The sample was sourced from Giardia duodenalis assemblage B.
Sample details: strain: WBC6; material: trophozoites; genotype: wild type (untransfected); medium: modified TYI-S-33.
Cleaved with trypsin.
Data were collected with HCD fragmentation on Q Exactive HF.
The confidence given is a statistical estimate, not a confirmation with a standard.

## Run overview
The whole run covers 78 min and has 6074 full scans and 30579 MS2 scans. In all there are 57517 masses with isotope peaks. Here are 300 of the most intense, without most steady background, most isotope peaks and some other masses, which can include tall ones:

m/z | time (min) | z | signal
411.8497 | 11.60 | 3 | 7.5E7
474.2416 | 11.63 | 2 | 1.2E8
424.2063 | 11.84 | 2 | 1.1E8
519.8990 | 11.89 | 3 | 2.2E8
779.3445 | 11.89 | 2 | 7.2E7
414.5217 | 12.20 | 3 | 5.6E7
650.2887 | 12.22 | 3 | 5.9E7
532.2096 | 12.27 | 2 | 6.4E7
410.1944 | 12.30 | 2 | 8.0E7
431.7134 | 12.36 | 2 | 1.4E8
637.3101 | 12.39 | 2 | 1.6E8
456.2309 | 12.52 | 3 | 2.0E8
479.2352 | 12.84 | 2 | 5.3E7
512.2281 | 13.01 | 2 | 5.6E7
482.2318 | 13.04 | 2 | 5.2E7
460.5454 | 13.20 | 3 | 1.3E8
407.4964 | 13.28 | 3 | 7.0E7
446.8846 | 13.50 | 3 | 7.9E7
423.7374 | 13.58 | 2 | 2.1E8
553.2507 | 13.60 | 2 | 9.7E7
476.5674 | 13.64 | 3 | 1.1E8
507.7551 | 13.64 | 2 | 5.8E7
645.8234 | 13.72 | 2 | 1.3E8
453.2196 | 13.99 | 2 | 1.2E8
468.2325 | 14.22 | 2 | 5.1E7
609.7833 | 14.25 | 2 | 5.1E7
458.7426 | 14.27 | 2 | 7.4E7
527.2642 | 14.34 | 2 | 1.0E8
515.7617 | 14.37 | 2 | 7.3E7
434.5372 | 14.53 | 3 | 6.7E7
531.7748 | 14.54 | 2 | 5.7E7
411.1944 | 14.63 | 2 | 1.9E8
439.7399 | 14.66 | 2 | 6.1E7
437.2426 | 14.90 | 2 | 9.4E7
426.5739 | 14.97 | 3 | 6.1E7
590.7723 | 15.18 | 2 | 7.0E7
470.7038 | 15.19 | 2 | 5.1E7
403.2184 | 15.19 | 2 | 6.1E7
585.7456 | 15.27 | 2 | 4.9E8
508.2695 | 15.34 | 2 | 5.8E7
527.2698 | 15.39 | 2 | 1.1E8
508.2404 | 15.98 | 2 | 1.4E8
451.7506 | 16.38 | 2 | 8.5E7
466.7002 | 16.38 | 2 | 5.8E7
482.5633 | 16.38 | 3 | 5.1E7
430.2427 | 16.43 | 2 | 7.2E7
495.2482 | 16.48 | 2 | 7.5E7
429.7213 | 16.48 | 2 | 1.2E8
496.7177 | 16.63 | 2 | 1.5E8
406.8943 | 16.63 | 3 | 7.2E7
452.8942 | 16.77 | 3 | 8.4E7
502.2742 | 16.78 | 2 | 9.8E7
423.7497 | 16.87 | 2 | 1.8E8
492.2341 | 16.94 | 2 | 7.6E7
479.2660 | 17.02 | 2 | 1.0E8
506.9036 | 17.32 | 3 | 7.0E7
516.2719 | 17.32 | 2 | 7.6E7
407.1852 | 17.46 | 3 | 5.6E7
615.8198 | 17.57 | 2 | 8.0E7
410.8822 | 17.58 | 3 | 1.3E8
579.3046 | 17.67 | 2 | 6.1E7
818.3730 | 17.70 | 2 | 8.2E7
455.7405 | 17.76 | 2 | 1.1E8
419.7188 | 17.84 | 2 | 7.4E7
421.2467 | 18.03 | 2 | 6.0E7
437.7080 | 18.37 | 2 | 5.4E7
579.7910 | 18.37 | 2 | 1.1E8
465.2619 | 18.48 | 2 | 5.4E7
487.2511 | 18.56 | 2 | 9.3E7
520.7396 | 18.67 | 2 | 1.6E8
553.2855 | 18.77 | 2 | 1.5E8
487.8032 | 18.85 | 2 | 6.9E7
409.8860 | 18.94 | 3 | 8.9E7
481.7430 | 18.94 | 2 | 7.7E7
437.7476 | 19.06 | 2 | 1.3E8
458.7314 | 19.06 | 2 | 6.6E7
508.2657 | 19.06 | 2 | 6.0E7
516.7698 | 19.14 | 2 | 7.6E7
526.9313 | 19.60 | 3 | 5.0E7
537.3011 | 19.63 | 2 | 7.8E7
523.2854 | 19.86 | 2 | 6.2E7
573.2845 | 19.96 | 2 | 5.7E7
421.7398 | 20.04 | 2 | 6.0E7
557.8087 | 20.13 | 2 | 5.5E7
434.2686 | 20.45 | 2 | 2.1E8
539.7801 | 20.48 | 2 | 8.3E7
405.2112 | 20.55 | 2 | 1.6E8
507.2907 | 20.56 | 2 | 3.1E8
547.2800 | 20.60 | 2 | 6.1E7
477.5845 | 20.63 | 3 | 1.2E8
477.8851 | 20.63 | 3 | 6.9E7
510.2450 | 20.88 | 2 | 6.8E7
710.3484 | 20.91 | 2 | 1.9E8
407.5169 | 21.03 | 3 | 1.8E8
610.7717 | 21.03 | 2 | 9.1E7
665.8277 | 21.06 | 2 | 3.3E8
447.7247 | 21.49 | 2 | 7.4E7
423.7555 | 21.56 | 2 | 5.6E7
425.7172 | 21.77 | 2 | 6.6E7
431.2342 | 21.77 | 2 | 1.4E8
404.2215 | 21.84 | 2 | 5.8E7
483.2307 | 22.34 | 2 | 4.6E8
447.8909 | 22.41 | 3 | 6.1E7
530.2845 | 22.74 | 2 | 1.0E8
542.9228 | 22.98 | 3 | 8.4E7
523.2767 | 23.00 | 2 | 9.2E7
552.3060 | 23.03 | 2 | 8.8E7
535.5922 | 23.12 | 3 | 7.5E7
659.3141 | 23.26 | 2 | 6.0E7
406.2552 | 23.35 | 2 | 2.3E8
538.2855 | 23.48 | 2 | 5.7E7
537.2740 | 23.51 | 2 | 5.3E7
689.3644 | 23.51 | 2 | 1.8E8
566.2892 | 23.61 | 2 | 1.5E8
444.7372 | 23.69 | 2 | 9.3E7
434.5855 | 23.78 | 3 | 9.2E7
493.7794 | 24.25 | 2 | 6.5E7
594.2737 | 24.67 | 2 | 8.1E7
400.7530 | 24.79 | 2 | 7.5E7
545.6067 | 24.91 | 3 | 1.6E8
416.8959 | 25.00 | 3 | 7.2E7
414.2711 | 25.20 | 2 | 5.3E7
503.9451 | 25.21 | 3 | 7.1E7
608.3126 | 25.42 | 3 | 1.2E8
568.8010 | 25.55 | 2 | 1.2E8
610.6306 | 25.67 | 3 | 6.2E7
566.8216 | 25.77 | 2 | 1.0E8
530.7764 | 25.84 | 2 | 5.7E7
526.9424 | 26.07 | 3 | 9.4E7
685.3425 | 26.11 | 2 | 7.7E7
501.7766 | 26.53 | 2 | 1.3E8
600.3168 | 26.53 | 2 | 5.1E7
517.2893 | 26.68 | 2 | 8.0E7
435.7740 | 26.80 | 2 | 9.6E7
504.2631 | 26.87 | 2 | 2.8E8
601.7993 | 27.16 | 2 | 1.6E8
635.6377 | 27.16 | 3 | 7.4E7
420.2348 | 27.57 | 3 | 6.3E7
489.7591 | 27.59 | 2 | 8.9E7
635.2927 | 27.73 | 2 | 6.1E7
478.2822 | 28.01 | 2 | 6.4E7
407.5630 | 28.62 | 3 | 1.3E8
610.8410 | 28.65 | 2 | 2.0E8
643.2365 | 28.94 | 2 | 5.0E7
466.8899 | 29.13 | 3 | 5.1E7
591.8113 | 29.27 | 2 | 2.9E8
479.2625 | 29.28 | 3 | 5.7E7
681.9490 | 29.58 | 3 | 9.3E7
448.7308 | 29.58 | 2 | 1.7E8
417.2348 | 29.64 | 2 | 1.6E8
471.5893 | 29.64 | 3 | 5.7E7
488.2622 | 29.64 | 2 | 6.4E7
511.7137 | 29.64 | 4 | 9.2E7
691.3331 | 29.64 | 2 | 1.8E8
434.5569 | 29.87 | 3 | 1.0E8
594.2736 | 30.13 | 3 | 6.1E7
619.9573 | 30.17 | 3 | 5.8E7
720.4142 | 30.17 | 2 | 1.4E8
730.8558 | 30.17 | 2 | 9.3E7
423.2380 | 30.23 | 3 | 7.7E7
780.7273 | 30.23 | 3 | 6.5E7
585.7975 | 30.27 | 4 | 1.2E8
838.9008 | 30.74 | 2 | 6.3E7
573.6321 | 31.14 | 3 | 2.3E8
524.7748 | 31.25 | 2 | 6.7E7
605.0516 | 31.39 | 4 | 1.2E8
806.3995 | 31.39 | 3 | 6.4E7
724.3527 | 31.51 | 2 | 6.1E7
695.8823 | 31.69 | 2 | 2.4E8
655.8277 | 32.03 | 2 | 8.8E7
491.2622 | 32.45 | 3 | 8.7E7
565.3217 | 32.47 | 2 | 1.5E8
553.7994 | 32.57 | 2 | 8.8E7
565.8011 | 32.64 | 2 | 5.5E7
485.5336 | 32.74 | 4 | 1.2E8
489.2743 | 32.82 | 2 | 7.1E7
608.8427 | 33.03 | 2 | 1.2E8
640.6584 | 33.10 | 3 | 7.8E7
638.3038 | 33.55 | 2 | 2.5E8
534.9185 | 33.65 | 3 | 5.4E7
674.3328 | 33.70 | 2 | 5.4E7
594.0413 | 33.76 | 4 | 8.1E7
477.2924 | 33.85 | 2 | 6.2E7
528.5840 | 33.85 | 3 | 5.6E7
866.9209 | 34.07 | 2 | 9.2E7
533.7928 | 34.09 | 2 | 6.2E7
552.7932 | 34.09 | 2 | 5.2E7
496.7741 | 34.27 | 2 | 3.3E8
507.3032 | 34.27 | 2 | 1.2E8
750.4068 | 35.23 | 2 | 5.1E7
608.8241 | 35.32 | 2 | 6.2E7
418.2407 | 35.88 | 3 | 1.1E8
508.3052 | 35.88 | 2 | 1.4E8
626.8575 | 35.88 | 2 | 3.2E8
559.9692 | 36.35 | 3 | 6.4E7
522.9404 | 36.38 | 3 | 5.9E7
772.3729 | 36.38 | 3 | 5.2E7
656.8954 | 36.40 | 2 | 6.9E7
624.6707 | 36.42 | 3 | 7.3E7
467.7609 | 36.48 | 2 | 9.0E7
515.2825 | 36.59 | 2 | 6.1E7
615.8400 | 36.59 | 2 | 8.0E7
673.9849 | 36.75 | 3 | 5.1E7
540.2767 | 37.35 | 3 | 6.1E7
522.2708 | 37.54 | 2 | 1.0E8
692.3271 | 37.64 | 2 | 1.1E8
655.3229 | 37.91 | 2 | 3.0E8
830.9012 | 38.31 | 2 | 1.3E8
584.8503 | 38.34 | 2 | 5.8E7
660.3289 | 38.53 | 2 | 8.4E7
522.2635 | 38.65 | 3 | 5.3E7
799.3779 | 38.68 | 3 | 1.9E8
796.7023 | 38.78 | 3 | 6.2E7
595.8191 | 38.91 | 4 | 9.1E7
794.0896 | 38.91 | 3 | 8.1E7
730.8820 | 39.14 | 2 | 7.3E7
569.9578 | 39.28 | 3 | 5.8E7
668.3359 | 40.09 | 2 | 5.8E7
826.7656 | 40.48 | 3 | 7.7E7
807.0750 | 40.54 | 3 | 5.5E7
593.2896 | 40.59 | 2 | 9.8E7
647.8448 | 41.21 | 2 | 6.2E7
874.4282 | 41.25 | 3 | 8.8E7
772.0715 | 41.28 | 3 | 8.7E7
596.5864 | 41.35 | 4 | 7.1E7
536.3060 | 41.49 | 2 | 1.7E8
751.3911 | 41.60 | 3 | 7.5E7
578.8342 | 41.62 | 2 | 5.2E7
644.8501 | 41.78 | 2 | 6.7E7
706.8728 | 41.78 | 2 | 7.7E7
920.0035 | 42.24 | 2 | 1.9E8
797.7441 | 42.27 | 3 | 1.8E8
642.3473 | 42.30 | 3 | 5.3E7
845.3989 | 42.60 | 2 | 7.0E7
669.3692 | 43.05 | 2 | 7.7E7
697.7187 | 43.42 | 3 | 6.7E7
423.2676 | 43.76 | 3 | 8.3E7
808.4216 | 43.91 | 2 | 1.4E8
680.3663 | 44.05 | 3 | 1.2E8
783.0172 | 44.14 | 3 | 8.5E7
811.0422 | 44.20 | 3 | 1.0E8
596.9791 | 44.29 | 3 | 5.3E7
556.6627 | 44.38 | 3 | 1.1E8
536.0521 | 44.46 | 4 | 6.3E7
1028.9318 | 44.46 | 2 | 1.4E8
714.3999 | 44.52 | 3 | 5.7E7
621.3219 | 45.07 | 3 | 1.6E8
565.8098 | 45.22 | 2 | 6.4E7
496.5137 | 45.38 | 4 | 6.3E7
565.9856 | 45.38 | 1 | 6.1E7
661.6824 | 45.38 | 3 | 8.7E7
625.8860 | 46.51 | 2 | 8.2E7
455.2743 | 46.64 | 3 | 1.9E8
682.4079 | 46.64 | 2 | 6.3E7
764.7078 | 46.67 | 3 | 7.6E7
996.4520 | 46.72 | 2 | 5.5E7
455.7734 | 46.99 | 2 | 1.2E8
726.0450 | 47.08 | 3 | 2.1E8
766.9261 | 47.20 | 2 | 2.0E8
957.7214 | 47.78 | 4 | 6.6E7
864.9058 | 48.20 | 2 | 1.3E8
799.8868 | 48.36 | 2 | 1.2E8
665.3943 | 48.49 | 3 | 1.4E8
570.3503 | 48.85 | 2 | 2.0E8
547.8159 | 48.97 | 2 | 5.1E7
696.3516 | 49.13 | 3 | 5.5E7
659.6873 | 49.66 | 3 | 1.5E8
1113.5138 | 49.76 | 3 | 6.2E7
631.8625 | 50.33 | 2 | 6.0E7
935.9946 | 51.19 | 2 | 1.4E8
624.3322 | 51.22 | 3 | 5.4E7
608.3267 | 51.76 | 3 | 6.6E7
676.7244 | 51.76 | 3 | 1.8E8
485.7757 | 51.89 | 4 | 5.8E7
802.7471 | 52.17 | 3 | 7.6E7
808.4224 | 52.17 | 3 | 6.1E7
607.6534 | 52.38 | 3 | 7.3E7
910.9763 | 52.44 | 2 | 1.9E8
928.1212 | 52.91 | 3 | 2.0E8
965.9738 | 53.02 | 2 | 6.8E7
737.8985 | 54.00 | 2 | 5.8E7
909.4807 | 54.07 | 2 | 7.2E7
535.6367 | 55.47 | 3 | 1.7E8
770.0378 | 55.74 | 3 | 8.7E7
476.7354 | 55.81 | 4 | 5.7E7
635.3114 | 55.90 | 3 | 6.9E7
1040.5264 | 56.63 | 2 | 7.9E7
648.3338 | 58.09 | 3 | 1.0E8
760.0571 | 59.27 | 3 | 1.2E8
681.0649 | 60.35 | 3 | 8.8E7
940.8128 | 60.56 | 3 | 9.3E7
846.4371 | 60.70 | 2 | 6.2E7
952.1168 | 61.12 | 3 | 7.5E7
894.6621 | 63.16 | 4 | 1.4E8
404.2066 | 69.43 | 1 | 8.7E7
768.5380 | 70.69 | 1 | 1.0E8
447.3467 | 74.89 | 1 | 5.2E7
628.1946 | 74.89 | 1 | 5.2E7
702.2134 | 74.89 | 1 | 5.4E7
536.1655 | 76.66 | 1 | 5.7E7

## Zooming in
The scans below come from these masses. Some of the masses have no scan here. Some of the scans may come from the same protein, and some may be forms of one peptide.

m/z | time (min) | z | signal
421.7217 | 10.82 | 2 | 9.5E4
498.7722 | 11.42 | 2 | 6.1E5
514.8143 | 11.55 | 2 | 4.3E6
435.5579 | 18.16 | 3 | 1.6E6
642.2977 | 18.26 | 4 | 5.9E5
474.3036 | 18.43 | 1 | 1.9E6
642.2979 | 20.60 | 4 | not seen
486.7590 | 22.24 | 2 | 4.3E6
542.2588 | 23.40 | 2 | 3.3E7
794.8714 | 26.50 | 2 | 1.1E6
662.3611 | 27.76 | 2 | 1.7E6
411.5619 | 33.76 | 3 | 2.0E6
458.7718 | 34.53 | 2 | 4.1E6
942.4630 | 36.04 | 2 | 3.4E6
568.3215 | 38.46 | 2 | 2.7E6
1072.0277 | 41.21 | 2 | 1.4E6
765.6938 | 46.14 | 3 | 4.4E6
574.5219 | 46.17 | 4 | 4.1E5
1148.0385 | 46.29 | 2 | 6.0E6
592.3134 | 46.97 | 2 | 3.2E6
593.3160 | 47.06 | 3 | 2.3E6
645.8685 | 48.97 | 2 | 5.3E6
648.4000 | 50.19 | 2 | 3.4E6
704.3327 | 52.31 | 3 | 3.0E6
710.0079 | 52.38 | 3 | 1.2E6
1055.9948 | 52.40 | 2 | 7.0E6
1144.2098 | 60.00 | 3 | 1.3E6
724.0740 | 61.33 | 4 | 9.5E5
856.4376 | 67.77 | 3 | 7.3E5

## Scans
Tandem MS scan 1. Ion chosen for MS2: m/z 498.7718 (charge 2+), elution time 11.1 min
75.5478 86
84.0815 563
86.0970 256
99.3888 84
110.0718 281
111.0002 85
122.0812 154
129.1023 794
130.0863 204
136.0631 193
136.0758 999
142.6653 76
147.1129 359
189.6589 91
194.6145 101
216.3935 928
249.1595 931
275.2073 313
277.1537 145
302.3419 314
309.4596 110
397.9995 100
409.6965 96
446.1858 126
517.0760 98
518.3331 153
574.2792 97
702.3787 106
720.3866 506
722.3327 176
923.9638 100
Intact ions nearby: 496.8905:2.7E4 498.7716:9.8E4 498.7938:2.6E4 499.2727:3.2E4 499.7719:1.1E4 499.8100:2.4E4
Likeliest peptide: YLSDKDKK [99%]
From: a variant or close relative of Protein 21.1 (QR46_1159, A0A132NXJ9)
Fragment assignments: 147.11 -> y(1), 275.21 -> y(2), 518.33 -> y(4), 720.39 -> y(6), 277.15 -> b(2), 722.33 -> b(6), 129.10 -> y(1)-H2O, 130.09 -> y(1)-NH3, 702.38 -> y(6)-H2O, 249.16 -> a(2), 446.19 -> internal SDKD, 84.08 -> immonium K-NH3, 86.10 -> immonium L/I, 136.08 -> immonium Y

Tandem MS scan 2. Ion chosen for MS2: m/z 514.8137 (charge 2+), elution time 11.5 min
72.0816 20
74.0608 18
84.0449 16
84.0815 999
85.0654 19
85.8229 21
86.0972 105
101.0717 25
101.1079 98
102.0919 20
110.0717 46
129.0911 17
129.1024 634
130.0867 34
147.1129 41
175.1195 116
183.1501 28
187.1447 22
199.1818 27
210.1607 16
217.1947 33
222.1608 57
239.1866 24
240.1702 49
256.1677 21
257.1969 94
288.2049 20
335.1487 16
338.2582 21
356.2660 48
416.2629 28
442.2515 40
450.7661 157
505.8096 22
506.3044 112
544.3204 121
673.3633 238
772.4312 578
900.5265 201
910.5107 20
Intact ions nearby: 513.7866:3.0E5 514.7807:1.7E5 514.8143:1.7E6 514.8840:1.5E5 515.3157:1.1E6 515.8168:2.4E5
Likeliest peptide: KKVEQQIR [99%]
From: Putative Snf7 family protein (QR46_3789, A0A132NQ87)
Fragment assignments: 175.12 -> y(1), 288.20 -> y(2), 416.26 -> y(3), 544.32 -> y(4), 673.36 -> y(5), 772.43 -> y(6), 900.53 -> y(7), 450.77 -> y(7)²⁺, 257.20 -> b(2), 356.27 -> b(3), 442.25 -> y(7)-NH3²⁺, 239.19 -> b(2)-H2O, 240.17 -> b(2)-NH3, 338.26 -> b(3)-H2O, 101.11 -> a(1), 505.81 -> p-H2O²⁺, 506.30 -> p-NH3²⁺, 72.08 -> immonium V, 84.04 -> immonium E-H2O, 84.08 -> immonium K-NH3, 86.10 -> immonium L/I, 101.07 -> immonium Q

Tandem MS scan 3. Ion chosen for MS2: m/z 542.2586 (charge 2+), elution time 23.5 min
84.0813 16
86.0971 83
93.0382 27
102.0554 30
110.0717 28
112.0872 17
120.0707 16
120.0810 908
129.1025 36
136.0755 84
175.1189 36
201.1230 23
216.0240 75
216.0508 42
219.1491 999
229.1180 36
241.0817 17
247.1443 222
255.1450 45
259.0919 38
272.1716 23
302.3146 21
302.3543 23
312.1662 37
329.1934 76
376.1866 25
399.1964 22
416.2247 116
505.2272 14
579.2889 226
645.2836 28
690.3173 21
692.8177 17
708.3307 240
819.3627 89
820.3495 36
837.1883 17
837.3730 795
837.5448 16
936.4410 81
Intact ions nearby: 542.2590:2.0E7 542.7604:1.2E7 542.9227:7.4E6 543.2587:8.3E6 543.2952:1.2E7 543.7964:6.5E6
Likeliest peptide: FVEEYSGPR [99%]
From: Protein disulfide isomerase (QR46_3590, A0A132NQZ2)
Fragment assignments: 175.12 -> y(1), 272.17 -> y(2), 329.19 -> y(3), 416.22 -> y(4), 579.29 -> y(5), 708.33 -> y(6), 837.37 -> y(7), 936.44 -> y(8), 247.14 -> b(2), 376.19 -> b(3), 505.23 -> b(4), 255.15 -> y(2)-NH3, 312.17 -> y(3)-NH3, 399.20 -> y(4)-NH3, 690.32 -> y(6)-H2O, 819.36 -> y(7)-H2O, 820.35 -> y(7)-NH3, 219.15 -> a(2), 201.12 -> internal VE-CO, 229.12 -> internal VE, 241.08 -> internal EE-H2O, 259.09 -> internal EE, 102.06 -> immonium E, 112.09 -> immonium R-NH3, 120.08 -> immonium F, 136.08 -> immonium Y

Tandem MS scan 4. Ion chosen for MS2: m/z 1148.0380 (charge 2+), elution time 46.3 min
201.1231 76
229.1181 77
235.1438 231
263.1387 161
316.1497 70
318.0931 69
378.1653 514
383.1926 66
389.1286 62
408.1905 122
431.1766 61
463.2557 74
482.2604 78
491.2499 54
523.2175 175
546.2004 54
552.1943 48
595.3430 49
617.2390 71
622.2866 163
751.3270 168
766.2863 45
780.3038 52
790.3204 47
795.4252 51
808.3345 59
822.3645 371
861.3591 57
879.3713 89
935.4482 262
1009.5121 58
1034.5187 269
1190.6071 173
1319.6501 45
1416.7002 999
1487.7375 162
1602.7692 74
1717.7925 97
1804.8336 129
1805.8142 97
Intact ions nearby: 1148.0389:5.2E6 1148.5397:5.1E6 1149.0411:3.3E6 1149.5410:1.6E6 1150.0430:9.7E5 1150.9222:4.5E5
Likeliest peptide: YVDLSDDAPEGVVIAEVDC[Carbamidomethyl]TK [99%]
From: Protein disulfide isomerase (QR46_3590, A0A132NQZ2)
Fragment assignments: 408.19 -> y(3), 523.22 -> y(4), 622.29 -> y(5), 751.33 -> y(6), 822.36 -> y(7), 935.45 -> y(8), 1034.52 -> y(9), 1190.61 -> y(11), 1319.65 -> y(12), 1416.70 -> y(13), 1487.74 -> y(14), 1602.77 -> y(15), 1717.79 -> y(16), 1804.83 -> y(17), 263.14 -> b(2), 378.17 -> b(3), 491.25 -> b(4), 808.33 -> b(7), 879.37 -> b(8), 790.32 -> b(7)-H2O, 861.36 -> b(8)-H2O, 235.14 -> a(2), 463.26 -> a(4), 201.12 -> internal LS, 229.12 -> internal DL, 316.15 -> internal DLS, 318.09 -> internal SDD, 383.19 -> internal PEGV, 389.13 -> internal SDDA, 431.18 -> internal DLSD, 482.26 -> internal PEGVV, 595.34 -> internal PEGVVI

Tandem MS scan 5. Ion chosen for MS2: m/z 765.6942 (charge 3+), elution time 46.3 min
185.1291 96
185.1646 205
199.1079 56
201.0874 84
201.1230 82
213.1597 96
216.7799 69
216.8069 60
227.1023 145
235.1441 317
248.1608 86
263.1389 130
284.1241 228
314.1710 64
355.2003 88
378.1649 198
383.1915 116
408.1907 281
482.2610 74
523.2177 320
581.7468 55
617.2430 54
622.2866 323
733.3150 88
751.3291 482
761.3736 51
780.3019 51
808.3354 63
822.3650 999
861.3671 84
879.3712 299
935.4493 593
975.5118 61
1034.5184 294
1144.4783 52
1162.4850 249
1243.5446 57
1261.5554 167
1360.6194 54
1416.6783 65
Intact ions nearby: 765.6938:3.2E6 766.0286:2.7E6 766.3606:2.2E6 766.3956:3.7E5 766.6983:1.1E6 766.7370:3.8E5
The same neutral mass as scan 4, in a different charge state and at about the same time. Recurring here: scan 4's b(8), y(3), y(4), y(5), y(6), y(7), y(8) and y(9).
Likeliest peptide: YVDLSDDAPEGVVIAEVDC[Carbamidomethyl]TK [99%]
From: Protein disulfide isomerase (QR46_3590, A0A132NQZ2)
Fragment assignments: 248.16 -> y(2), 408.19 -> y(3), 523.22 -> y(4), 622.29 -> y(5), 751.33 -> y(6), 822.37 -> y(7), 935.45 -> y(8), 1034.52 -> y(9), 263.14 -> b(2), 378.16 -> b(3), 808.34 -> b(7), 879.37 -> b(8), 1162.49 -> b(11), 1261.56 -> b(12), 1360.62 -> b(13), 733.32 -> y(6)-H2O, 861.37 -> b(8)-H2O, 1144.48 -> b(11)-H2O, 1243.54 -> b(12)-H2O, 235.14 -> a(2), 185.13 -> internal IA, 185.16 -> internal VI-CO, 199.11 -> internal PE-CO, 201.09 -> internal AE, 201.12 -> internal LS, 213.16 -> internal VI, 227.10 -> internal PE, 284.12 -> internal DAP, 314.17 -> internal IAE, 383.19 -> internal PEGV, 482.26 -> internal PEGVV

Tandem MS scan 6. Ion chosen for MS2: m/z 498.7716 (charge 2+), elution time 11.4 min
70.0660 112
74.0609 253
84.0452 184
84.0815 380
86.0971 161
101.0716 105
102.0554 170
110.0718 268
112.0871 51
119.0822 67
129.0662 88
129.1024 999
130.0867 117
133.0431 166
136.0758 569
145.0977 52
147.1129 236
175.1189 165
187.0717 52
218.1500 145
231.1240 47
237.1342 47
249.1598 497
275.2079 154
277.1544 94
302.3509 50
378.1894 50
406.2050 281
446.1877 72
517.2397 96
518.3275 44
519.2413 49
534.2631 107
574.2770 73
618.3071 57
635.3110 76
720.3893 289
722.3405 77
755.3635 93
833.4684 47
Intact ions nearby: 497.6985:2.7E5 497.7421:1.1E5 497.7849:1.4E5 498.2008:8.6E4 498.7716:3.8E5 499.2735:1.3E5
Same precursor as scan 1 and at about the same time. Shared peaks include that scan's b(2), b(6), y(1), y(2), y(4) and y(6).
Likeliest peptide: YLSDKDKK [99%]
From: a variant or close relative of Protein 21.1 (QR46_1159, A0A132NXJ9)
Fragment assignments: 147.11 -> y(1), 275.21 -> y(2), 518.33 -> y(4), 720.39 -> y(6), 833.47 -> y(7), 277.15 -> b(2), 722.34 -> b(6), 129.10 -> y(1)-H2O, 130.09 -> y(1)-NH3, 249.16 -> a(2), 446.19 -> internal SDKD, 84.08 -> immonium K-NH3, 86.10 -> immonium L/I, 136.08 -> immonium Y

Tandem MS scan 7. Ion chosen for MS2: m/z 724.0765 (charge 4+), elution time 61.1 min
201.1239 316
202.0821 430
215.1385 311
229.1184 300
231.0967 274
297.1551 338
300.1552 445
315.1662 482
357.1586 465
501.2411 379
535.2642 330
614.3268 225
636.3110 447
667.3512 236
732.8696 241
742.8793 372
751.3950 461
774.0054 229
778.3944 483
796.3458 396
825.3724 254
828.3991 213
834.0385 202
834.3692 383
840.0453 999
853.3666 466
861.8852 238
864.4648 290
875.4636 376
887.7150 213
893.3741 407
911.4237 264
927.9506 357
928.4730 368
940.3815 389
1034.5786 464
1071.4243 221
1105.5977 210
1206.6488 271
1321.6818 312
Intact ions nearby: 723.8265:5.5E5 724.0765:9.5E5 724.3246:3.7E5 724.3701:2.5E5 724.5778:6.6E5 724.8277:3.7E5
Likeliest peptide: no peptide assigned

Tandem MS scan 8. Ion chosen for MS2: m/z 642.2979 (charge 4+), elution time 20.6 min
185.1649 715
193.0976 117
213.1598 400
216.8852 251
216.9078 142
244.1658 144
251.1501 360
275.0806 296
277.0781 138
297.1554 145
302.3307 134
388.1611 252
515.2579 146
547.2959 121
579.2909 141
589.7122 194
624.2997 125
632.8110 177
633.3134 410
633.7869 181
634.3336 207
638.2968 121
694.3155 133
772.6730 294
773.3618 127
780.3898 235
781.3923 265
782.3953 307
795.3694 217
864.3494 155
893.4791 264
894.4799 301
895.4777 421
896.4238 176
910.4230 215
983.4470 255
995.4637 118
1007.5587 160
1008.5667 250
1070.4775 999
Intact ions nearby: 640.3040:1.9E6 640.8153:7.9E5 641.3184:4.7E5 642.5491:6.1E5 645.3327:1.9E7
Likeliest peptide: LHHC[Carbamidomethyl]AQC[Carbamidomethyl]DQYREELENAHKK [60%]
Fragment assignments: 910.42 -> y(14)²⁺, 772.67 -> y(18)³⁺, 251.15 -> b(2), 864.35 -> b(13)²⁺
Apparently also in the isolation window: VLSSTTDMTATR [z=2] - 213.16 -> b(2), 579.29 -> y(5), 694.32 -> y(6), 795.37 -> y(7), 983.45 -> y(9), 1070.48 -> y(10)

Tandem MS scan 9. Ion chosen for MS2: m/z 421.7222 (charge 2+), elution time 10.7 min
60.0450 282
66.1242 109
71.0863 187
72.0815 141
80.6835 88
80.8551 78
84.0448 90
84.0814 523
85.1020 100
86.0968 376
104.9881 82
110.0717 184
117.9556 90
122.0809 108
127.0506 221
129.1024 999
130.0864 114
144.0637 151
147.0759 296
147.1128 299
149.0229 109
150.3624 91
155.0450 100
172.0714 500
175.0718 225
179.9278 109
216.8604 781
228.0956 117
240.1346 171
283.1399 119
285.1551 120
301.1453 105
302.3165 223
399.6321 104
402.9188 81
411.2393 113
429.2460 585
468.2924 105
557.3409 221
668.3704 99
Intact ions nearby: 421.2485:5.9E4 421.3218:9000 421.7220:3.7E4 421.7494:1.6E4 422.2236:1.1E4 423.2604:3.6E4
Likeliest peptide: SSAEIHAK [45%]
From: Putative Snf7 family protein (QR46_3789, A0A132NQ87), if the peptide is right
Fragment assignments: 147.11 -> y(1), 468.29 -> y(4), 668.37 -> y(6), 175.07 -> b(2), 129.10 -> y(1)-H2O, 130.09 -> y(1)-NH3, 228.10 -> b(3)-H2O, 60.05 -> a(1), 147.08 -> a(2), 84.04 -> immonium E-H2O, 84.08 -> immonium K-NH3, 86.10 -> immonium L/I, 110.07 -> immonium H

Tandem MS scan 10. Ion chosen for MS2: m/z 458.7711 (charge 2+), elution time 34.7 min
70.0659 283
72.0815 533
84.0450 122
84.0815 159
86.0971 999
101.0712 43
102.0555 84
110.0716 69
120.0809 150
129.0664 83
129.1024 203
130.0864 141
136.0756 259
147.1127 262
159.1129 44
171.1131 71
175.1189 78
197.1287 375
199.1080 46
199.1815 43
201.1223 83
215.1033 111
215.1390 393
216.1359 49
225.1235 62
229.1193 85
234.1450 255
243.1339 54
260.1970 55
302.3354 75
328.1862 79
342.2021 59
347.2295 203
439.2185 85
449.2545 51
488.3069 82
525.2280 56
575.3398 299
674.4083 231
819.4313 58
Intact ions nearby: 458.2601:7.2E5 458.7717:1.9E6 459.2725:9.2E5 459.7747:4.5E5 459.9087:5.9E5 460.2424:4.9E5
Likeliest peptide: EIVDILSK [98%]
Fragment assignments: 147.11 -> y(1), 234.15 -> y(2), 347.23 -> y(3), 575.34 -> y(5), 674.41 -> y(6), 243.13 -> b(2), 342.20 -> b(3), 129.10 -> y(1)-H2O, 130.09 -> y(1)-NH3, 216.14 -> y(2)-H2O, 225.12 -> b(2)-H2O, 439.22 -> b(4)-H2O, 102.06 -> a(1), 215.14 -> a(2), 201.12 -> internal LS, 215.10 -> internal VD, 229.12 -> internal DI, 328.19 -> internal IVD, 72.08 -> immonium V, 84.05 -> immonium E-H2O, 84.08 -> immonium K-NH3, 86.10 -> immonium L/I

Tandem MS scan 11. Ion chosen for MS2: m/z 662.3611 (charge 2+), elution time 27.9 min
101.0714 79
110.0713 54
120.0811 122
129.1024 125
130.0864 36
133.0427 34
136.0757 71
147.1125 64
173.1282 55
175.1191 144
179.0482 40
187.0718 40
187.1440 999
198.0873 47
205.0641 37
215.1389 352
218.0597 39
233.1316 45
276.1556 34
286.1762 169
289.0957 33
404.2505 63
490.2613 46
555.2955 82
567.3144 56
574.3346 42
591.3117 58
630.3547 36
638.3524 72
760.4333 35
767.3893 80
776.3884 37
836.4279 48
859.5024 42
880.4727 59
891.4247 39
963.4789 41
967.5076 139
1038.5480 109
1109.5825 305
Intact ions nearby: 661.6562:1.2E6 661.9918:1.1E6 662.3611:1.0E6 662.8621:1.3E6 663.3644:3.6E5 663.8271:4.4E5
Likeliest peptide: TIAASLEAYKEK [99%]
From: Putative Snf7 family protein (QR46_3789, A0A132NQ87)
Fragment assignments: 147.11 -> y(1), 276.16 -> y(2), 404.25 -> y(3), 567.31 -> y(4), 638.35 -> y(5), 767.39 -> y(6), 880.47 -> y(7), 967.51 -> y(8), 1038.55 -> y(9), 1109.58 -> y(10), 555.30 -> y(10)²⁺, 215.14 -> b(2), 286.18 -> b(3), 129.10 -> y(1)-H2O, 130.09 -> y(1)-NH3, 187.14 -> a(2), 136.08 -> immonium Y

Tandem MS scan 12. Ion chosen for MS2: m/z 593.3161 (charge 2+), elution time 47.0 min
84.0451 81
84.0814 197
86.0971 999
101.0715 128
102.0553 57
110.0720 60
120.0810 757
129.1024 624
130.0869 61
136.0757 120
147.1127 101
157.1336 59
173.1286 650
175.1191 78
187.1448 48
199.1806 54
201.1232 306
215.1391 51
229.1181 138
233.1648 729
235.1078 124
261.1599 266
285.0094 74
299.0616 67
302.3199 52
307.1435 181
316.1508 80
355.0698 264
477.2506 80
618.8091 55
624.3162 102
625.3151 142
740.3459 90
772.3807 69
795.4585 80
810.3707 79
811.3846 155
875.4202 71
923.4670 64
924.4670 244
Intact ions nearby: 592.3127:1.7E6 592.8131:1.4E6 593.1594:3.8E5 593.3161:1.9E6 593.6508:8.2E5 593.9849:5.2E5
Likeliest peptide: FIIADFGLC[Carbamidomethyl]K picked at isotope +2 [90%]
From: Protein 21.1 (QR46_1159, A0A132NXJ9)
Fragment assignments: 147.11 -> y(1), 307.14 -> y(2), 477.25 -> y(4), 624.32 -> y(5), 923.47 -> y(8), 261.16 -> b(2), 129.10 -> y(1)-H2O, 130.09 -> y(1)-NH3, 233.16 -> a(2), 84.08 -> immonium K-NH3, 86.10 -> immonium L/I, 120.08 -> immonium F, 625.32 -> y(5)+i, 924.47 -> y(8)+i

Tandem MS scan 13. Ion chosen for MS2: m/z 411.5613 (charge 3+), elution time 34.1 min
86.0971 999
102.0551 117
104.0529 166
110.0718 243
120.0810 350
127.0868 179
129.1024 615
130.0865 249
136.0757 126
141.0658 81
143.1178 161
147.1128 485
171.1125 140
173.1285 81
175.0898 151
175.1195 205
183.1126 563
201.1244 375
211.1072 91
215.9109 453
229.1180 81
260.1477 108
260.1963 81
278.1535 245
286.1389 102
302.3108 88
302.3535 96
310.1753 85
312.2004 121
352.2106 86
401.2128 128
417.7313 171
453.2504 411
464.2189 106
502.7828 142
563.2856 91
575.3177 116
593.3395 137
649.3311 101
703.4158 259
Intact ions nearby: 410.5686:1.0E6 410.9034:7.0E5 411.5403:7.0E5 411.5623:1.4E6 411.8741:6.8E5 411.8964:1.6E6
Likeliest peptide: EVVAMKEWIK [99%]
From: Protein disulfide isomerase (QR46_3590, A0A132NQZ2)
Fragment assignments: 147.11 -> y(1), 260.20 -> y(2), 575.32 -> y(4), 703.42 -> y(5), 352.21 -> y(5)²⁺, 417.73 -> y(6)²⁺, 453.25 -> y(7)²⁺, 502.78 -> y(8)²⁺, 229.12 -> b(2), 129.10 -> y(1)-H2O, 130.09 -> y(1)-NH3, 211.11 -> b(2)-H2O, 310.18 -> b(3)-H2O, 102.06 -> a(1), 201.12 -> a(2), 143.12 -> internal VA-CO, 171.11 -> internal VA, 86.10 -> immonium L/I, 104.05 -> immonium M

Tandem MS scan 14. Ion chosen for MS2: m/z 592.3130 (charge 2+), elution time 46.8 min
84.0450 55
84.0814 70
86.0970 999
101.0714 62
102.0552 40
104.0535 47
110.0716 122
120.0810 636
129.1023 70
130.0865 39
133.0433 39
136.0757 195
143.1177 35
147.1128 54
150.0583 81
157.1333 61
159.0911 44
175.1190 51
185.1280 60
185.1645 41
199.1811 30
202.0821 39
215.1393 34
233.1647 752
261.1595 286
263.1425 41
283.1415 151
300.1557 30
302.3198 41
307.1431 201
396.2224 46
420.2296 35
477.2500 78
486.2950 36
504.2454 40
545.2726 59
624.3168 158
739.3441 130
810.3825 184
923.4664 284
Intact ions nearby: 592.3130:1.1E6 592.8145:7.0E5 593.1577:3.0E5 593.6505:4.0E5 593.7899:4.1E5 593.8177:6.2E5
Likeliest peptide: FIIADFGLC[Carbamidomethyl]K [95%]
From: Protein 21.1 (QR46_1159, A0A132NXJ9)
Fragment assignments: 147.11 -> y(1), 307.14 -> y(2), 420.23 -> y(3), 477.25 -> y(4), 624.32 -> y(5), 739.34 -> y(6), 810.38 -> y(7), 923.47 -> y(8), 261.16 -> b(2), 129.10 -> y(1)-H2O, 130.09 -> y(1)-NH3, 233.16 -> a(2), 157.13 -> internal IA-CO, 185.13 -> internal IA, 300.16 -> internal IAD, 84.08 -> immonium K-NH3, 86.10 -> immonium L/I, 120.08 -> immonium F, 133.04 -> immonium C(cam)

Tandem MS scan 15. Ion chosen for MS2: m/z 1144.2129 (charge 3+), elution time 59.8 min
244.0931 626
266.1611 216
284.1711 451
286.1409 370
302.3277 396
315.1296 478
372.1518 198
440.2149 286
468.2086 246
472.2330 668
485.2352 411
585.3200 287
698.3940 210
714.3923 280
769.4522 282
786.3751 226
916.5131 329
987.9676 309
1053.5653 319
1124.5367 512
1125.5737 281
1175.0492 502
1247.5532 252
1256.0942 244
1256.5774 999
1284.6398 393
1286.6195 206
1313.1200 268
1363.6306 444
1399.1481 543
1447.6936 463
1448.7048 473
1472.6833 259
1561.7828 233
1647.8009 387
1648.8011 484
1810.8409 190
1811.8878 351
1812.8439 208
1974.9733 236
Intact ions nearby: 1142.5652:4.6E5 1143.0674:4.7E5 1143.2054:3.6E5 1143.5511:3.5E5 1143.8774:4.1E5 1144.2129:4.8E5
Likeliest peptide: no reliable match

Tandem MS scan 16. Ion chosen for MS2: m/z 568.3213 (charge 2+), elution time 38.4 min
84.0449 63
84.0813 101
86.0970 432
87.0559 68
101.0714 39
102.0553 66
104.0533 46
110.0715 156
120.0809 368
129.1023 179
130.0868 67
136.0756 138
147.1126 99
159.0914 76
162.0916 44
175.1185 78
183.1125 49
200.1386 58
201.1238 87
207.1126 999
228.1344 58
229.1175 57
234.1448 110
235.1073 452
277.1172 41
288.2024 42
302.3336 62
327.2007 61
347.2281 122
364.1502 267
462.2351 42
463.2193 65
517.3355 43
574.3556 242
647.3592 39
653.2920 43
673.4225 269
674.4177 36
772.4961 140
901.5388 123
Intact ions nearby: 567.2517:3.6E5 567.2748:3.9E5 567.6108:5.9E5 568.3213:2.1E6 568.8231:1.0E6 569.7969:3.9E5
Likeliest peptide: SFEVVGGIISK [99%]
From: Putative Snf7 family protein (QR46_3789, A0A132NQ87)
Fragment assignments: 147.11 -> y(1), 234.14 -> y(2), 347.23 -> y(3), 517.34 -> y(5), 574.36 -> y(6), 673.42 -> y(7), 772.50 -> y(8), 901.54 -> y(9), 235.11 -> b(2), 364.15 -> b(3), 463.22 -> b(4), 129.10 -> y(1)-H2O, 130.09 -> y(1)-NH3, 207.11 -> a(2), 183.11 -> internal IS-H2O, 201.12 -> internal IS, 228.13 -> internal GGI, 229.12 -> internal EV, 277.12 -> internal FE, 327.20 -> internal VGGI, 84.04 -> immonium E-H2O, 84.08 -> immonium K-NH3, 86.10 -> immonium L/I, 102.06 -> immonium E, 120.08 -> immonium F

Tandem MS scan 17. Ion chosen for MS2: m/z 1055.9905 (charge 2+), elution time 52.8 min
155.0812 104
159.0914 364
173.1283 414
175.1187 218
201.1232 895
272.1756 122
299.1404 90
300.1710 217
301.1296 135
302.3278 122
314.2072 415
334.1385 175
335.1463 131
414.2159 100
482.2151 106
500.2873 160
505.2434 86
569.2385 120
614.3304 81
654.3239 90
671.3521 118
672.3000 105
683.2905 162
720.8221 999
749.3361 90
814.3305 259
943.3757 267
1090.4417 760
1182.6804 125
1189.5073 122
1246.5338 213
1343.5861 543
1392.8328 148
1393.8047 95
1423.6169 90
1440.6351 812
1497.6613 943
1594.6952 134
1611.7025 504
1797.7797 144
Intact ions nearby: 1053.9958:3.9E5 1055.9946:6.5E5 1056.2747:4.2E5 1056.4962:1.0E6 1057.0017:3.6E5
Likeliest peptide: TVIWNGPPGVFEMNSFC[Carbamidomethyl]R [99%]
Fragment assignments: 175.12 -> y(1), 335.15 -> y(2), 482.22 -> y(3), 683.29 -> y(5), 814.33 -> y(6), 943.38 -> y(7), 1090.44 -> y(8), 1189.51 -> y(9), 1246.53 -> y(10), 1343.59 -> y(11), 672.30 -> y(11)²⁺, 1440.64 -> y(12), 720.82 -> y(12)²⁺, 1497.66 -> y(13), 749.34 -> y(13)²⁺, 1611.70 -> y(14), 1797.78 -> y(15), 201.12 -> b(2), 314.21 -> b(3), 500.29 -> b(4), 614.33 -> b(5), 671.35 -> b(6), 1423.62 -> y(12)-NH3, 1594.70 -> y(14)-NH3, 654.32 -> b(6)-NH3, 173.13 -> a(2), 155.08 -> internal GP, 272.18 -> internal IW-CO, 300.17 -> internal IW, 301.13 -> internal WN, 414.22 -> internal IWN, 159.09 -> immonium W

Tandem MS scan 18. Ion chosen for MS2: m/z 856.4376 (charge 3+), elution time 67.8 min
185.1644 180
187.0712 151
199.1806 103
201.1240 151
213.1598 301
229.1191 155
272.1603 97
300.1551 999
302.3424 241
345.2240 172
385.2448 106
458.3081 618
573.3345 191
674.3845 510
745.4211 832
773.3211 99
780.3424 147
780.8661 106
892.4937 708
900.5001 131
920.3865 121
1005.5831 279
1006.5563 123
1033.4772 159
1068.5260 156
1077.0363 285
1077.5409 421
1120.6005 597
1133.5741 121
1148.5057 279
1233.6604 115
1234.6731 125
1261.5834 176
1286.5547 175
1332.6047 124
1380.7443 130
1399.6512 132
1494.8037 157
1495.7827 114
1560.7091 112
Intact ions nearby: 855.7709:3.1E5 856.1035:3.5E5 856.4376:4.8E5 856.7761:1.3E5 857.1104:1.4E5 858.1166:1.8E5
Likeliest peptide: ADLLGSFTEHNFIDLFATDLGLR picked at isotope +2 [99%]
Fragment assignments: 345.22 -> y(3), 458.31 -> y(4), 573.33 -> y(5), 674.38 -> y(6), 745.42 -> y(7), 892.49 -> y(8), 1005.58 -> y(9), 1120.60 -> y(10), 1233.66 -> y(11), 1380.74 -> y(12), 1494.80 -> y(13), 1077.04 -> y(19)²⁺, 1133.57 -> y(20)²⁺, 187.07 -> b(2), 300.16 -> b(3), 1332.60 -> b(12), 1560.71 -> b(14), 780.87 -> b(14)²⁺, 1068.53 -> y(19)-NH3²⁺, 272.16 -> a(3), 201.12 -> internal DL-CO, 229.12 -> internal DL, 1077.54 -> y(19)²⁺+i, 1234.67 -> y(11)+i

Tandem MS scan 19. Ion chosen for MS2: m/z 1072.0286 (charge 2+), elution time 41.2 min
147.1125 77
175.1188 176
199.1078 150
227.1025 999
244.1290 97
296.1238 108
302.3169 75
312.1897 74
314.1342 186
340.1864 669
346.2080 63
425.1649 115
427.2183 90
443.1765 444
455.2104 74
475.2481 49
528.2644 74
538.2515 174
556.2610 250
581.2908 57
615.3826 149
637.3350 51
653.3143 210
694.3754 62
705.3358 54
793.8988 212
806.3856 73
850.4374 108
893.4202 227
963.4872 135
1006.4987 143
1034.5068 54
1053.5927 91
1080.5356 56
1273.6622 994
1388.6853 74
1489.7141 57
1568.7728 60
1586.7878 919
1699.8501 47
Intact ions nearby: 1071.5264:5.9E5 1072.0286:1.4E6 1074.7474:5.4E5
Likeliest peptide: DTPELPTDPGLLSTTEEAQK picked at isotope +1 [99%]
Fragment assignments: 147.11 -> y(1), 346.21 -> y(3), 475.25 -> y(4), 705.34 -> y(6), 806.39 -> y(7), 893.42 -> y(8), 1006.50 -> y(9), 1273.66 -> y(12), 637.34 -> y(12)²⁺, 1388.69 -> y(13), 1586.79 -> y(15), 793.90 -> y(15)²⁺, 850.44 -> y(16)²⁺, 963.49 -> y(18)²⁺, 314.13 -> b(3), 443.18 -> b(4), 556.26 -> b(5), 653.31 -> b(6), 1568.77 -> y(15)-H2O, 296.12 -> b(3)-H2O, 425.16 -> b(4)-H2O, 538.25 -> b(5)-H2O, 528.26 -> a(5), 199.11 -> internal TP, 227.10 -> internal PE, 312.19 -> internal LPT, 340.19 -> internal PEL, 427.22 -> internal LPTD, 581.29 -> internal PTDPGL

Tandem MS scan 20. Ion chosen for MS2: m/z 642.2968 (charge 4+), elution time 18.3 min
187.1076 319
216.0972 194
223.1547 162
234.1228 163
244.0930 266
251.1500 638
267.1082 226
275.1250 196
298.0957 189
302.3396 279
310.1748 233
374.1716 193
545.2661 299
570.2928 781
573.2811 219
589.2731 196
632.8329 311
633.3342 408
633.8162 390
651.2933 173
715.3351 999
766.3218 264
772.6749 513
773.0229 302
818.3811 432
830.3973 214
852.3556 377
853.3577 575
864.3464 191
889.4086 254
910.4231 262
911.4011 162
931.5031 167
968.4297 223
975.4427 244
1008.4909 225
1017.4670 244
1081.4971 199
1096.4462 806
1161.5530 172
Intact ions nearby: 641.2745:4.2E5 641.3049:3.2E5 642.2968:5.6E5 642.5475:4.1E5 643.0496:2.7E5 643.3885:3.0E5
Likeliest peptide: LHHC[Carbamidomethyl]AQC[Carbamidomethyl]DQYREELENAHKK [90%]
Fragment assignments: 830.40 -> y(13)²⁺, 910.42 -> y(14)²⁺, 772.67 -> y(18)³⁺, 818.38 -> y(19)³⁺, 251.15 -> b(2), 374.17 -> b(6)²⁺, 864.35 -> b(13)²⁺, 223.15 -> a(2)

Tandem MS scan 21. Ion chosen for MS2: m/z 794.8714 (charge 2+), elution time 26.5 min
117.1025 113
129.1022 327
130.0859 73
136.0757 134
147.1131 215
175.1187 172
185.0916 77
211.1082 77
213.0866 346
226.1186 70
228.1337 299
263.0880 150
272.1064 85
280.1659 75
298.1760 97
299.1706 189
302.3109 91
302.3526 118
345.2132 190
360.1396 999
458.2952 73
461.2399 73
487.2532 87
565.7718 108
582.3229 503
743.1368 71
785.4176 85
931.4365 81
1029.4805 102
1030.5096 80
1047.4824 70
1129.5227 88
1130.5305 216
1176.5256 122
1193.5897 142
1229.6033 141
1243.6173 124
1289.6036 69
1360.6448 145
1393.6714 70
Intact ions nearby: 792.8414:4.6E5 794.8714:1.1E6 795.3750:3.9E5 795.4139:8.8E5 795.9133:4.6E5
Likeliest peptide: SLKTDNAVDDAVPDE [60%]
Fragment assignments: 263.09 -> y(2), 360.14 -> y(3), 1130.53 -> b(11), 565.77 -> b(11)²⁺, 1229.60 -> b(12)

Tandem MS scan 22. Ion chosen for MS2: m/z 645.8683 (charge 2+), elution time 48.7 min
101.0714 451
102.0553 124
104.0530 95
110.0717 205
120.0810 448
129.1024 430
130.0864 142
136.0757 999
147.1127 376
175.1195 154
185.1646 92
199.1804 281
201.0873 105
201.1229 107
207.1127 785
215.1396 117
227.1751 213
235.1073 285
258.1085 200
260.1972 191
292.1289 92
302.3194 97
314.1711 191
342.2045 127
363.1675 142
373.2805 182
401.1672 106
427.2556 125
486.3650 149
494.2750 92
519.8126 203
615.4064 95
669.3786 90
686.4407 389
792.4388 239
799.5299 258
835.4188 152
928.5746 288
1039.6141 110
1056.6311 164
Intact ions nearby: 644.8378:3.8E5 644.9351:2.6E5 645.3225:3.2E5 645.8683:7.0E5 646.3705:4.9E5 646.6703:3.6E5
Likeliest peptide: AYQEIAEILLK [99%]
Fragment assignments: 147.11 -> y(1), 260.20 -> y(2), 373.28 -> y(3), 486.37 -> y(4), 615.41 -> y(5), 686.44 -> y(6), 799.53 -> y(7), 928.57 -> y(8), 1056.63 -> y(9), 235.11 -> b(2), 363.17 -> b(3), 129.10 -> y(1)-H2O, 130.09 -> y(1)-NH3, 1039.61 -> y(9)-NH3, 519.81 -> y(9)-H2O²⁺, 207.11 -> a(2), 199.18 -> internal IL-CO, 201.09 -> internal AE, 227.18 -> internal IL, 258.11 -> internal QE, 292.13 -> internal YQ, 314.17 -> internal EIA, 427.26 -> internal IAEI, 101.07 -> immonium Q, 102.06 -> immonium E, 136.08 -> immonium Y

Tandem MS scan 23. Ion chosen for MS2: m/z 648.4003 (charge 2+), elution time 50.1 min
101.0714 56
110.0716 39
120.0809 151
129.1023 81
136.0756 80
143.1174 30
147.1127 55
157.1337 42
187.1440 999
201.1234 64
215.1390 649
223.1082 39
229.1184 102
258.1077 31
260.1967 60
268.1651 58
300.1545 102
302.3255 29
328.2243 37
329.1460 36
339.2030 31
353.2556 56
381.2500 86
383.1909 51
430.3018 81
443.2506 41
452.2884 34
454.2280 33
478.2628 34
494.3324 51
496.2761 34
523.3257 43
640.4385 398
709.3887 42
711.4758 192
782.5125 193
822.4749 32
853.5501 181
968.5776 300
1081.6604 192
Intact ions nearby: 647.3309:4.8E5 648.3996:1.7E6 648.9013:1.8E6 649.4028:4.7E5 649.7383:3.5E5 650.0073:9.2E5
Likeliest peptide: TLLDAAAPLGILK [99%]
Fragment assignments: 147.11 -> y(1), 260.20 -> y(2), 430.30 -> y(4), 640.44 -> y(6), 711.48 -> y(7), 782.51 -> y(8), 853.55 -> y(9), 968.58 -> y(10), 1081.66 -> y(11), 215.14 -> b(2), 328.22 -> b(3), 443.25 -> b(4), 129.10 -> y(1)-H2O, 496.28 -> b(5)-H2O, 187.14 -> a(2), 201.12 -> internal LD-CO, 229.12 -> internal LD, 258.11 -> internal DAA, 268.17 -> internal PLG, 300.15 -> internal LDA, 329.15 -> internal DAAA, 339.20 -> internal APLG, 381.25 -> internal PLGI, 494.33 -> internal PLGIL

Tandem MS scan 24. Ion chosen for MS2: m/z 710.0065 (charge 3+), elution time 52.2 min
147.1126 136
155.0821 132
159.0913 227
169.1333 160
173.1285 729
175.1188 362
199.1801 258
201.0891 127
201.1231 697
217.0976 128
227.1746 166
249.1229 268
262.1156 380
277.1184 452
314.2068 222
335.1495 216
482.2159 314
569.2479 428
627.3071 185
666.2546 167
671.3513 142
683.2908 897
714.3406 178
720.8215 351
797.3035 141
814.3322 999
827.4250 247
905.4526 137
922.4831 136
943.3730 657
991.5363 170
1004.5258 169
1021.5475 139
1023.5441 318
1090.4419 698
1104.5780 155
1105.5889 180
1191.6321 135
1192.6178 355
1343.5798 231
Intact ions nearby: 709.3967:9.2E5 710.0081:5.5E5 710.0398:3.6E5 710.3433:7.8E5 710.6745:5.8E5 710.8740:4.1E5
Likeliest peptide: TVIW[Oxidation]NGPPGVFEMNSFC[Carbamidomethyl]R picked at isotope +1 [80%] / TVIWNGPP[Oxidation]GVFEMNSFC[Carbamidomethyl]R picked at isotope +1 [10%]
Localization is not certain.
Fragment assignments for the leading candidate: 175.12 -> y(1), 335.15 -> y(2), 482.22 -> y(3), 569.25 -> y(4), 683.29 -> y(5), 814.33 -> y(6), 943.37 -> y(7), 1090.44 -> y(8), 1343.58 -> y(11), 720.82 -> y(12)²⁺, 201.12 -> b(2), 314.21 -> b(3), 797.30 -> y(6)-NH3, 173.13 -> a(2), 155.08 -> internal GP, 249.12 -> internal FE-CO, 277.12 -> internal FE, 159.09 -> immonium W

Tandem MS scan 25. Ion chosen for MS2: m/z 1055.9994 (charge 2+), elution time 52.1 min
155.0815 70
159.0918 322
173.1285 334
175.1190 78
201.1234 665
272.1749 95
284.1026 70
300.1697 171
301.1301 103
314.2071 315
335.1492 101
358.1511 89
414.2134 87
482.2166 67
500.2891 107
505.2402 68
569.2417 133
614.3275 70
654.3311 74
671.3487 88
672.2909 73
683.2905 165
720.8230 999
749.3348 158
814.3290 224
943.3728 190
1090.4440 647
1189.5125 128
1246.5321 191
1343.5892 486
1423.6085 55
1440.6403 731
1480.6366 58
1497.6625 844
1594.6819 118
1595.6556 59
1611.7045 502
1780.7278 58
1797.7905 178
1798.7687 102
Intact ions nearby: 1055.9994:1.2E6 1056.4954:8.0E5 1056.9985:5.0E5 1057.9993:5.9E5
Same precursor as scan 17. The peaks in common include that scan's y(11), y(11)²⁺, y(12), y(12)²⁺, y(13), y(13)²⁺, y(14) and y(15).
Likeliest peptide: TVIWNGPPGVFEMNSFC[Carbamidomethyl]R [99%]
Fragment assignments: 175.12 -> y(1), 335.15 -> y(2), 482.22 -> y(3), 683.29 -> y(5), 814.33 -> y(6), 943.37 -> y(7), 1090.44 -> y(8), 1189.51 -> y(9), 1246.53 -> y(10), 1343.59 -> y(11), 672.29 -> y(11)²⁺, 1440.64 -> y(12), 720.82 -> y(12)²⁺, 1497.66 -> y(13), 749.33 -> y(13)²⁺, 1611.70 -> y(14), 1797.79 -> y(15), 201.12 -> b(2), 314.21 -> b(3), 500.29 -> b(4), 614.33 -> b(5), 671.35 -> b(6), 1423.61 -> y(12)-NH3, 1480.64 -> y(13)-NH3, 1594.68 -> y(14)-NH3, 654.33 -> b(6)-NH3, 173.13 -> a(2), 155.08 -> internal GP, 272.17 -> internal IW-CO, 300.17 -> internal IW, 301.13 -> internal WN, 358.15 -> internal WNG, 414.21 -> internal IWN, 159.09 -> immonium W

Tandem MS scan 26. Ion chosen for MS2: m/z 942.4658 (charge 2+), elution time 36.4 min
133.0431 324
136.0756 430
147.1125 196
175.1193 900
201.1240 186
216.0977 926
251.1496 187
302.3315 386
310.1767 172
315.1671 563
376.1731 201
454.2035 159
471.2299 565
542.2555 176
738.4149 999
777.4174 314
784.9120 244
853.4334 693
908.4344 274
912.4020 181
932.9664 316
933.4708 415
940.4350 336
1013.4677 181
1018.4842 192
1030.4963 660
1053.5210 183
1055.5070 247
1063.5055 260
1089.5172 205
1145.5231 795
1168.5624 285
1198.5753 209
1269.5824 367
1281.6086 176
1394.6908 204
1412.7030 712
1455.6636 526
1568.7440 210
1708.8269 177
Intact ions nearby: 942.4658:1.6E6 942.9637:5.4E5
Likeliest peptide: AGGERPFISDDSLTYVR picked at isotope +1 [90%]
Fragment assignments: 175.12 -> y(1), 738.41 -> y(6), 853.43 -> y(7), 1055.51 -> y(9), 1168.56 -> y(10), 1412.70 -> y(12), 784.91 -> y(13)²⁺, 471.23 -> b(5), 1030.50 -> b(10), 1145.52 -> b(11), 1708.83 -> b(16), 1394.69 -> y(12)-H2O, 454.20 -> b(5)-NH3, 1013.47 -> b(10)-NH3, 932.97 -> p-H2O²⁺, 933.47 -> p-NH3²⁺, 201.12 -> internal IS, 136.08 -> immonium Y

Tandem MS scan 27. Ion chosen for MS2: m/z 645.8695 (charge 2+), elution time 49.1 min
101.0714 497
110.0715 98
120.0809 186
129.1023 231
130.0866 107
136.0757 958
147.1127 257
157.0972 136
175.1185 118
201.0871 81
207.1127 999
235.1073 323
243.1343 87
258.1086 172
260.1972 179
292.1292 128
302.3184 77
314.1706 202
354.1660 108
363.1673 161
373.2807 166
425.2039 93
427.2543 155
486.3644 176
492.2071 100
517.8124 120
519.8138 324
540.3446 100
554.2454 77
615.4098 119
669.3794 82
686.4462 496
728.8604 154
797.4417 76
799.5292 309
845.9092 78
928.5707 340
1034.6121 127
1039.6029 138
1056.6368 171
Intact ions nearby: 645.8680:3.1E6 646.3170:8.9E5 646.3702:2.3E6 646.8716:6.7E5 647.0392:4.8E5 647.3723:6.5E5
The same precursor as scan 22 and at about the same time. Shared peaks include scan 22's y(2), y(3), y(4), y(5), y(6), y(7), y(8) and y(9).
Likeliest peptide: AYQEIAEILLK [99%]
Fragment assignments: 147.11 -> y(1), 260.20 -> y(2), 373.28 -> y(3), 486.36 -> y(4), 615.41 -> y(5), 686.45 -> y(6), 799.53 -> y(7), 928.57 -> y(8), 1056.64 -> y(9), 235.11 -> b(2), 363.17 -> b(3), 492.21 -> b(4), 129.10 -> y(1)-H2O, 130.09 -> y(1)-NH3, 1039.60 -> y(9)-NH3, 519.81 -> y(9)-H2O²⁺, 207.11 -> a(2), 201.09 -> internal AE, 243.13 -> internal EI, 258.11 -> internal QE, 292.13 -> internal YQ, 314.17 -> internal EIA, 427.25 -> internal IAEI, 101.07 -> immonium Q, 136.08 -> immonium Y

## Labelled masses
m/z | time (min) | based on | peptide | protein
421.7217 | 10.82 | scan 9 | SSAEIHAK (only a guess) | Putative Snf7 family protein (A0A132NQ87), if the peptide is right
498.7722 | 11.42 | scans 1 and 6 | YLSDKDKK | a variant or close relative of Protein 21.1 (A0A132NXJ9)
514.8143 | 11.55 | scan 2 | KKVEQQIR | Putative Snf7 family protein (A0A132NQ87)
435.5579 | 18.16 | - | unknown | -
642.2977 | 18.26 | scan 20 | LHHC[Carbamidomethyl]AQC[Carbamidomethyl]DQYREELENAHKK | -
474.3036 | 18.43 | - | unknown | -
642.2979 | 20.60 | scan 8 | LHHC[Carbamidomethyl]AQC[Carbamidomethyl]DQYREELENAHKK (uncertain) | -
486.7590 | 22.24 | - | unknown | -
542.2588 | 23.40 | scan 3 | FVEEYSGPR | Protein disulfide isomerase (A0A132NQZ2)
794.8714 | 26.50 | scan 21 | SLKTDNAVDDAVPDE (uncertain) | -
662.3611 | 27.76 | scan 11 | TIAASLEAYKEK | Putative Snf7 family protein (A0A132NQ87)
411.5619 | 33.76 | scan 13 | EVVAMKEWIK | Protein disulfide isomerase (A0A132NQZ2)
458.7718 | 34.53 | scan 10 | EIVDILSK | -
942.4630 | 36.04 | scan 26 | AGGERPFISDDSLTYVR picked at isotope +1 | -
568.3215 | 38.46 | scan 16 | SFEVVGGIISK | Putative Snf7 family protein (A0A132NQ87)
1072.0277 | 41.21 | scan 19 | DTPELPTDPGLLSTTEEAQK picked at isotope +1 | -
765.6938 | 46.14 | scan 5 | YVDLSDDAPEGVVIAEVDC[Carbamidomethyl]TK | Protein disulfide isomerase (A0A132NQZ2)
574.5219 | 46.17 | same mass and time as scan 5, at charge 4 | YVDLSDDAPEGVVIAEVDC[Carbamidomethyl]TK | Protein disulfide isomerase (A0A132NQZ2)
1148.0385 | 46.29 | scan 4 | YVDLSDDAPEGVVIAEVDC[Carbamidomethyl]TK | Protein disulfide isomerase (A0A132NQZ2)
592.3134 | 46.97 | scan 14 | FIIADFGLC[Carbamidomethyl]K | Protein 21.1 (A0A132NXJ9)
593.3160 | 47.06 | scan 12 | FIIADFGLC[Carbamidomethyl]K picked at isotope +2 | Protein 21.1 (A0A132NXJ9)
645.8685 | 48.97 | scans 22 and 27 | AYQEIAEILLK | -
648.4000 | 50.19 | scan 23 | TLLDAAAPLGILK | -
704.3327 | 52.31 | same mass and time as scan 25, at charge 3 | TVIWNGPPGVFEMNSFC[Carbamidomethyl]R | -
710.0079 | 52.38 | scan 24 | TVIW[Oxidation]NGPPGVFEMNSFC[Carbamidomethyl]R picked at isotope +1 (site uncertain) | -
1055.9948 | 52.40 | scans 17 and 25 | TVIWNGPPGVFEMNSFC[Carbamidomethyl]R | -
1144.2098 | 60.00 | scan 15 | unknown | -
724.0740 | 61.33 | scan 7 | unknown | -
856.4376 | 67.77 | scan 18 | ADLLGSFTEHNFIDLFATDLGLR picked at isotope +2 | -

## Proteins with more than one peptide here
- Scans 1, 6, 12 and 14: 2 peptides of Protein 21.1 (QR46_1159, A0A132NXJ9) or of its close relatives.
- Scans 2, 11 and 16: 3 peptides of Putative Snf7 family protein (QR46_3789, A0A132NQ87). These scans cover residues 5-16, 36-43 and 90-100 of its 202 residues. Scan 9 may belong here too.
- Scans 3, 4, 5 and 13: 3 peptides of Protein disulfide isomerase (QR46_3590, A0A132NQZ2). These scans cover residues 42-62 and 86-104 of its 107 residues.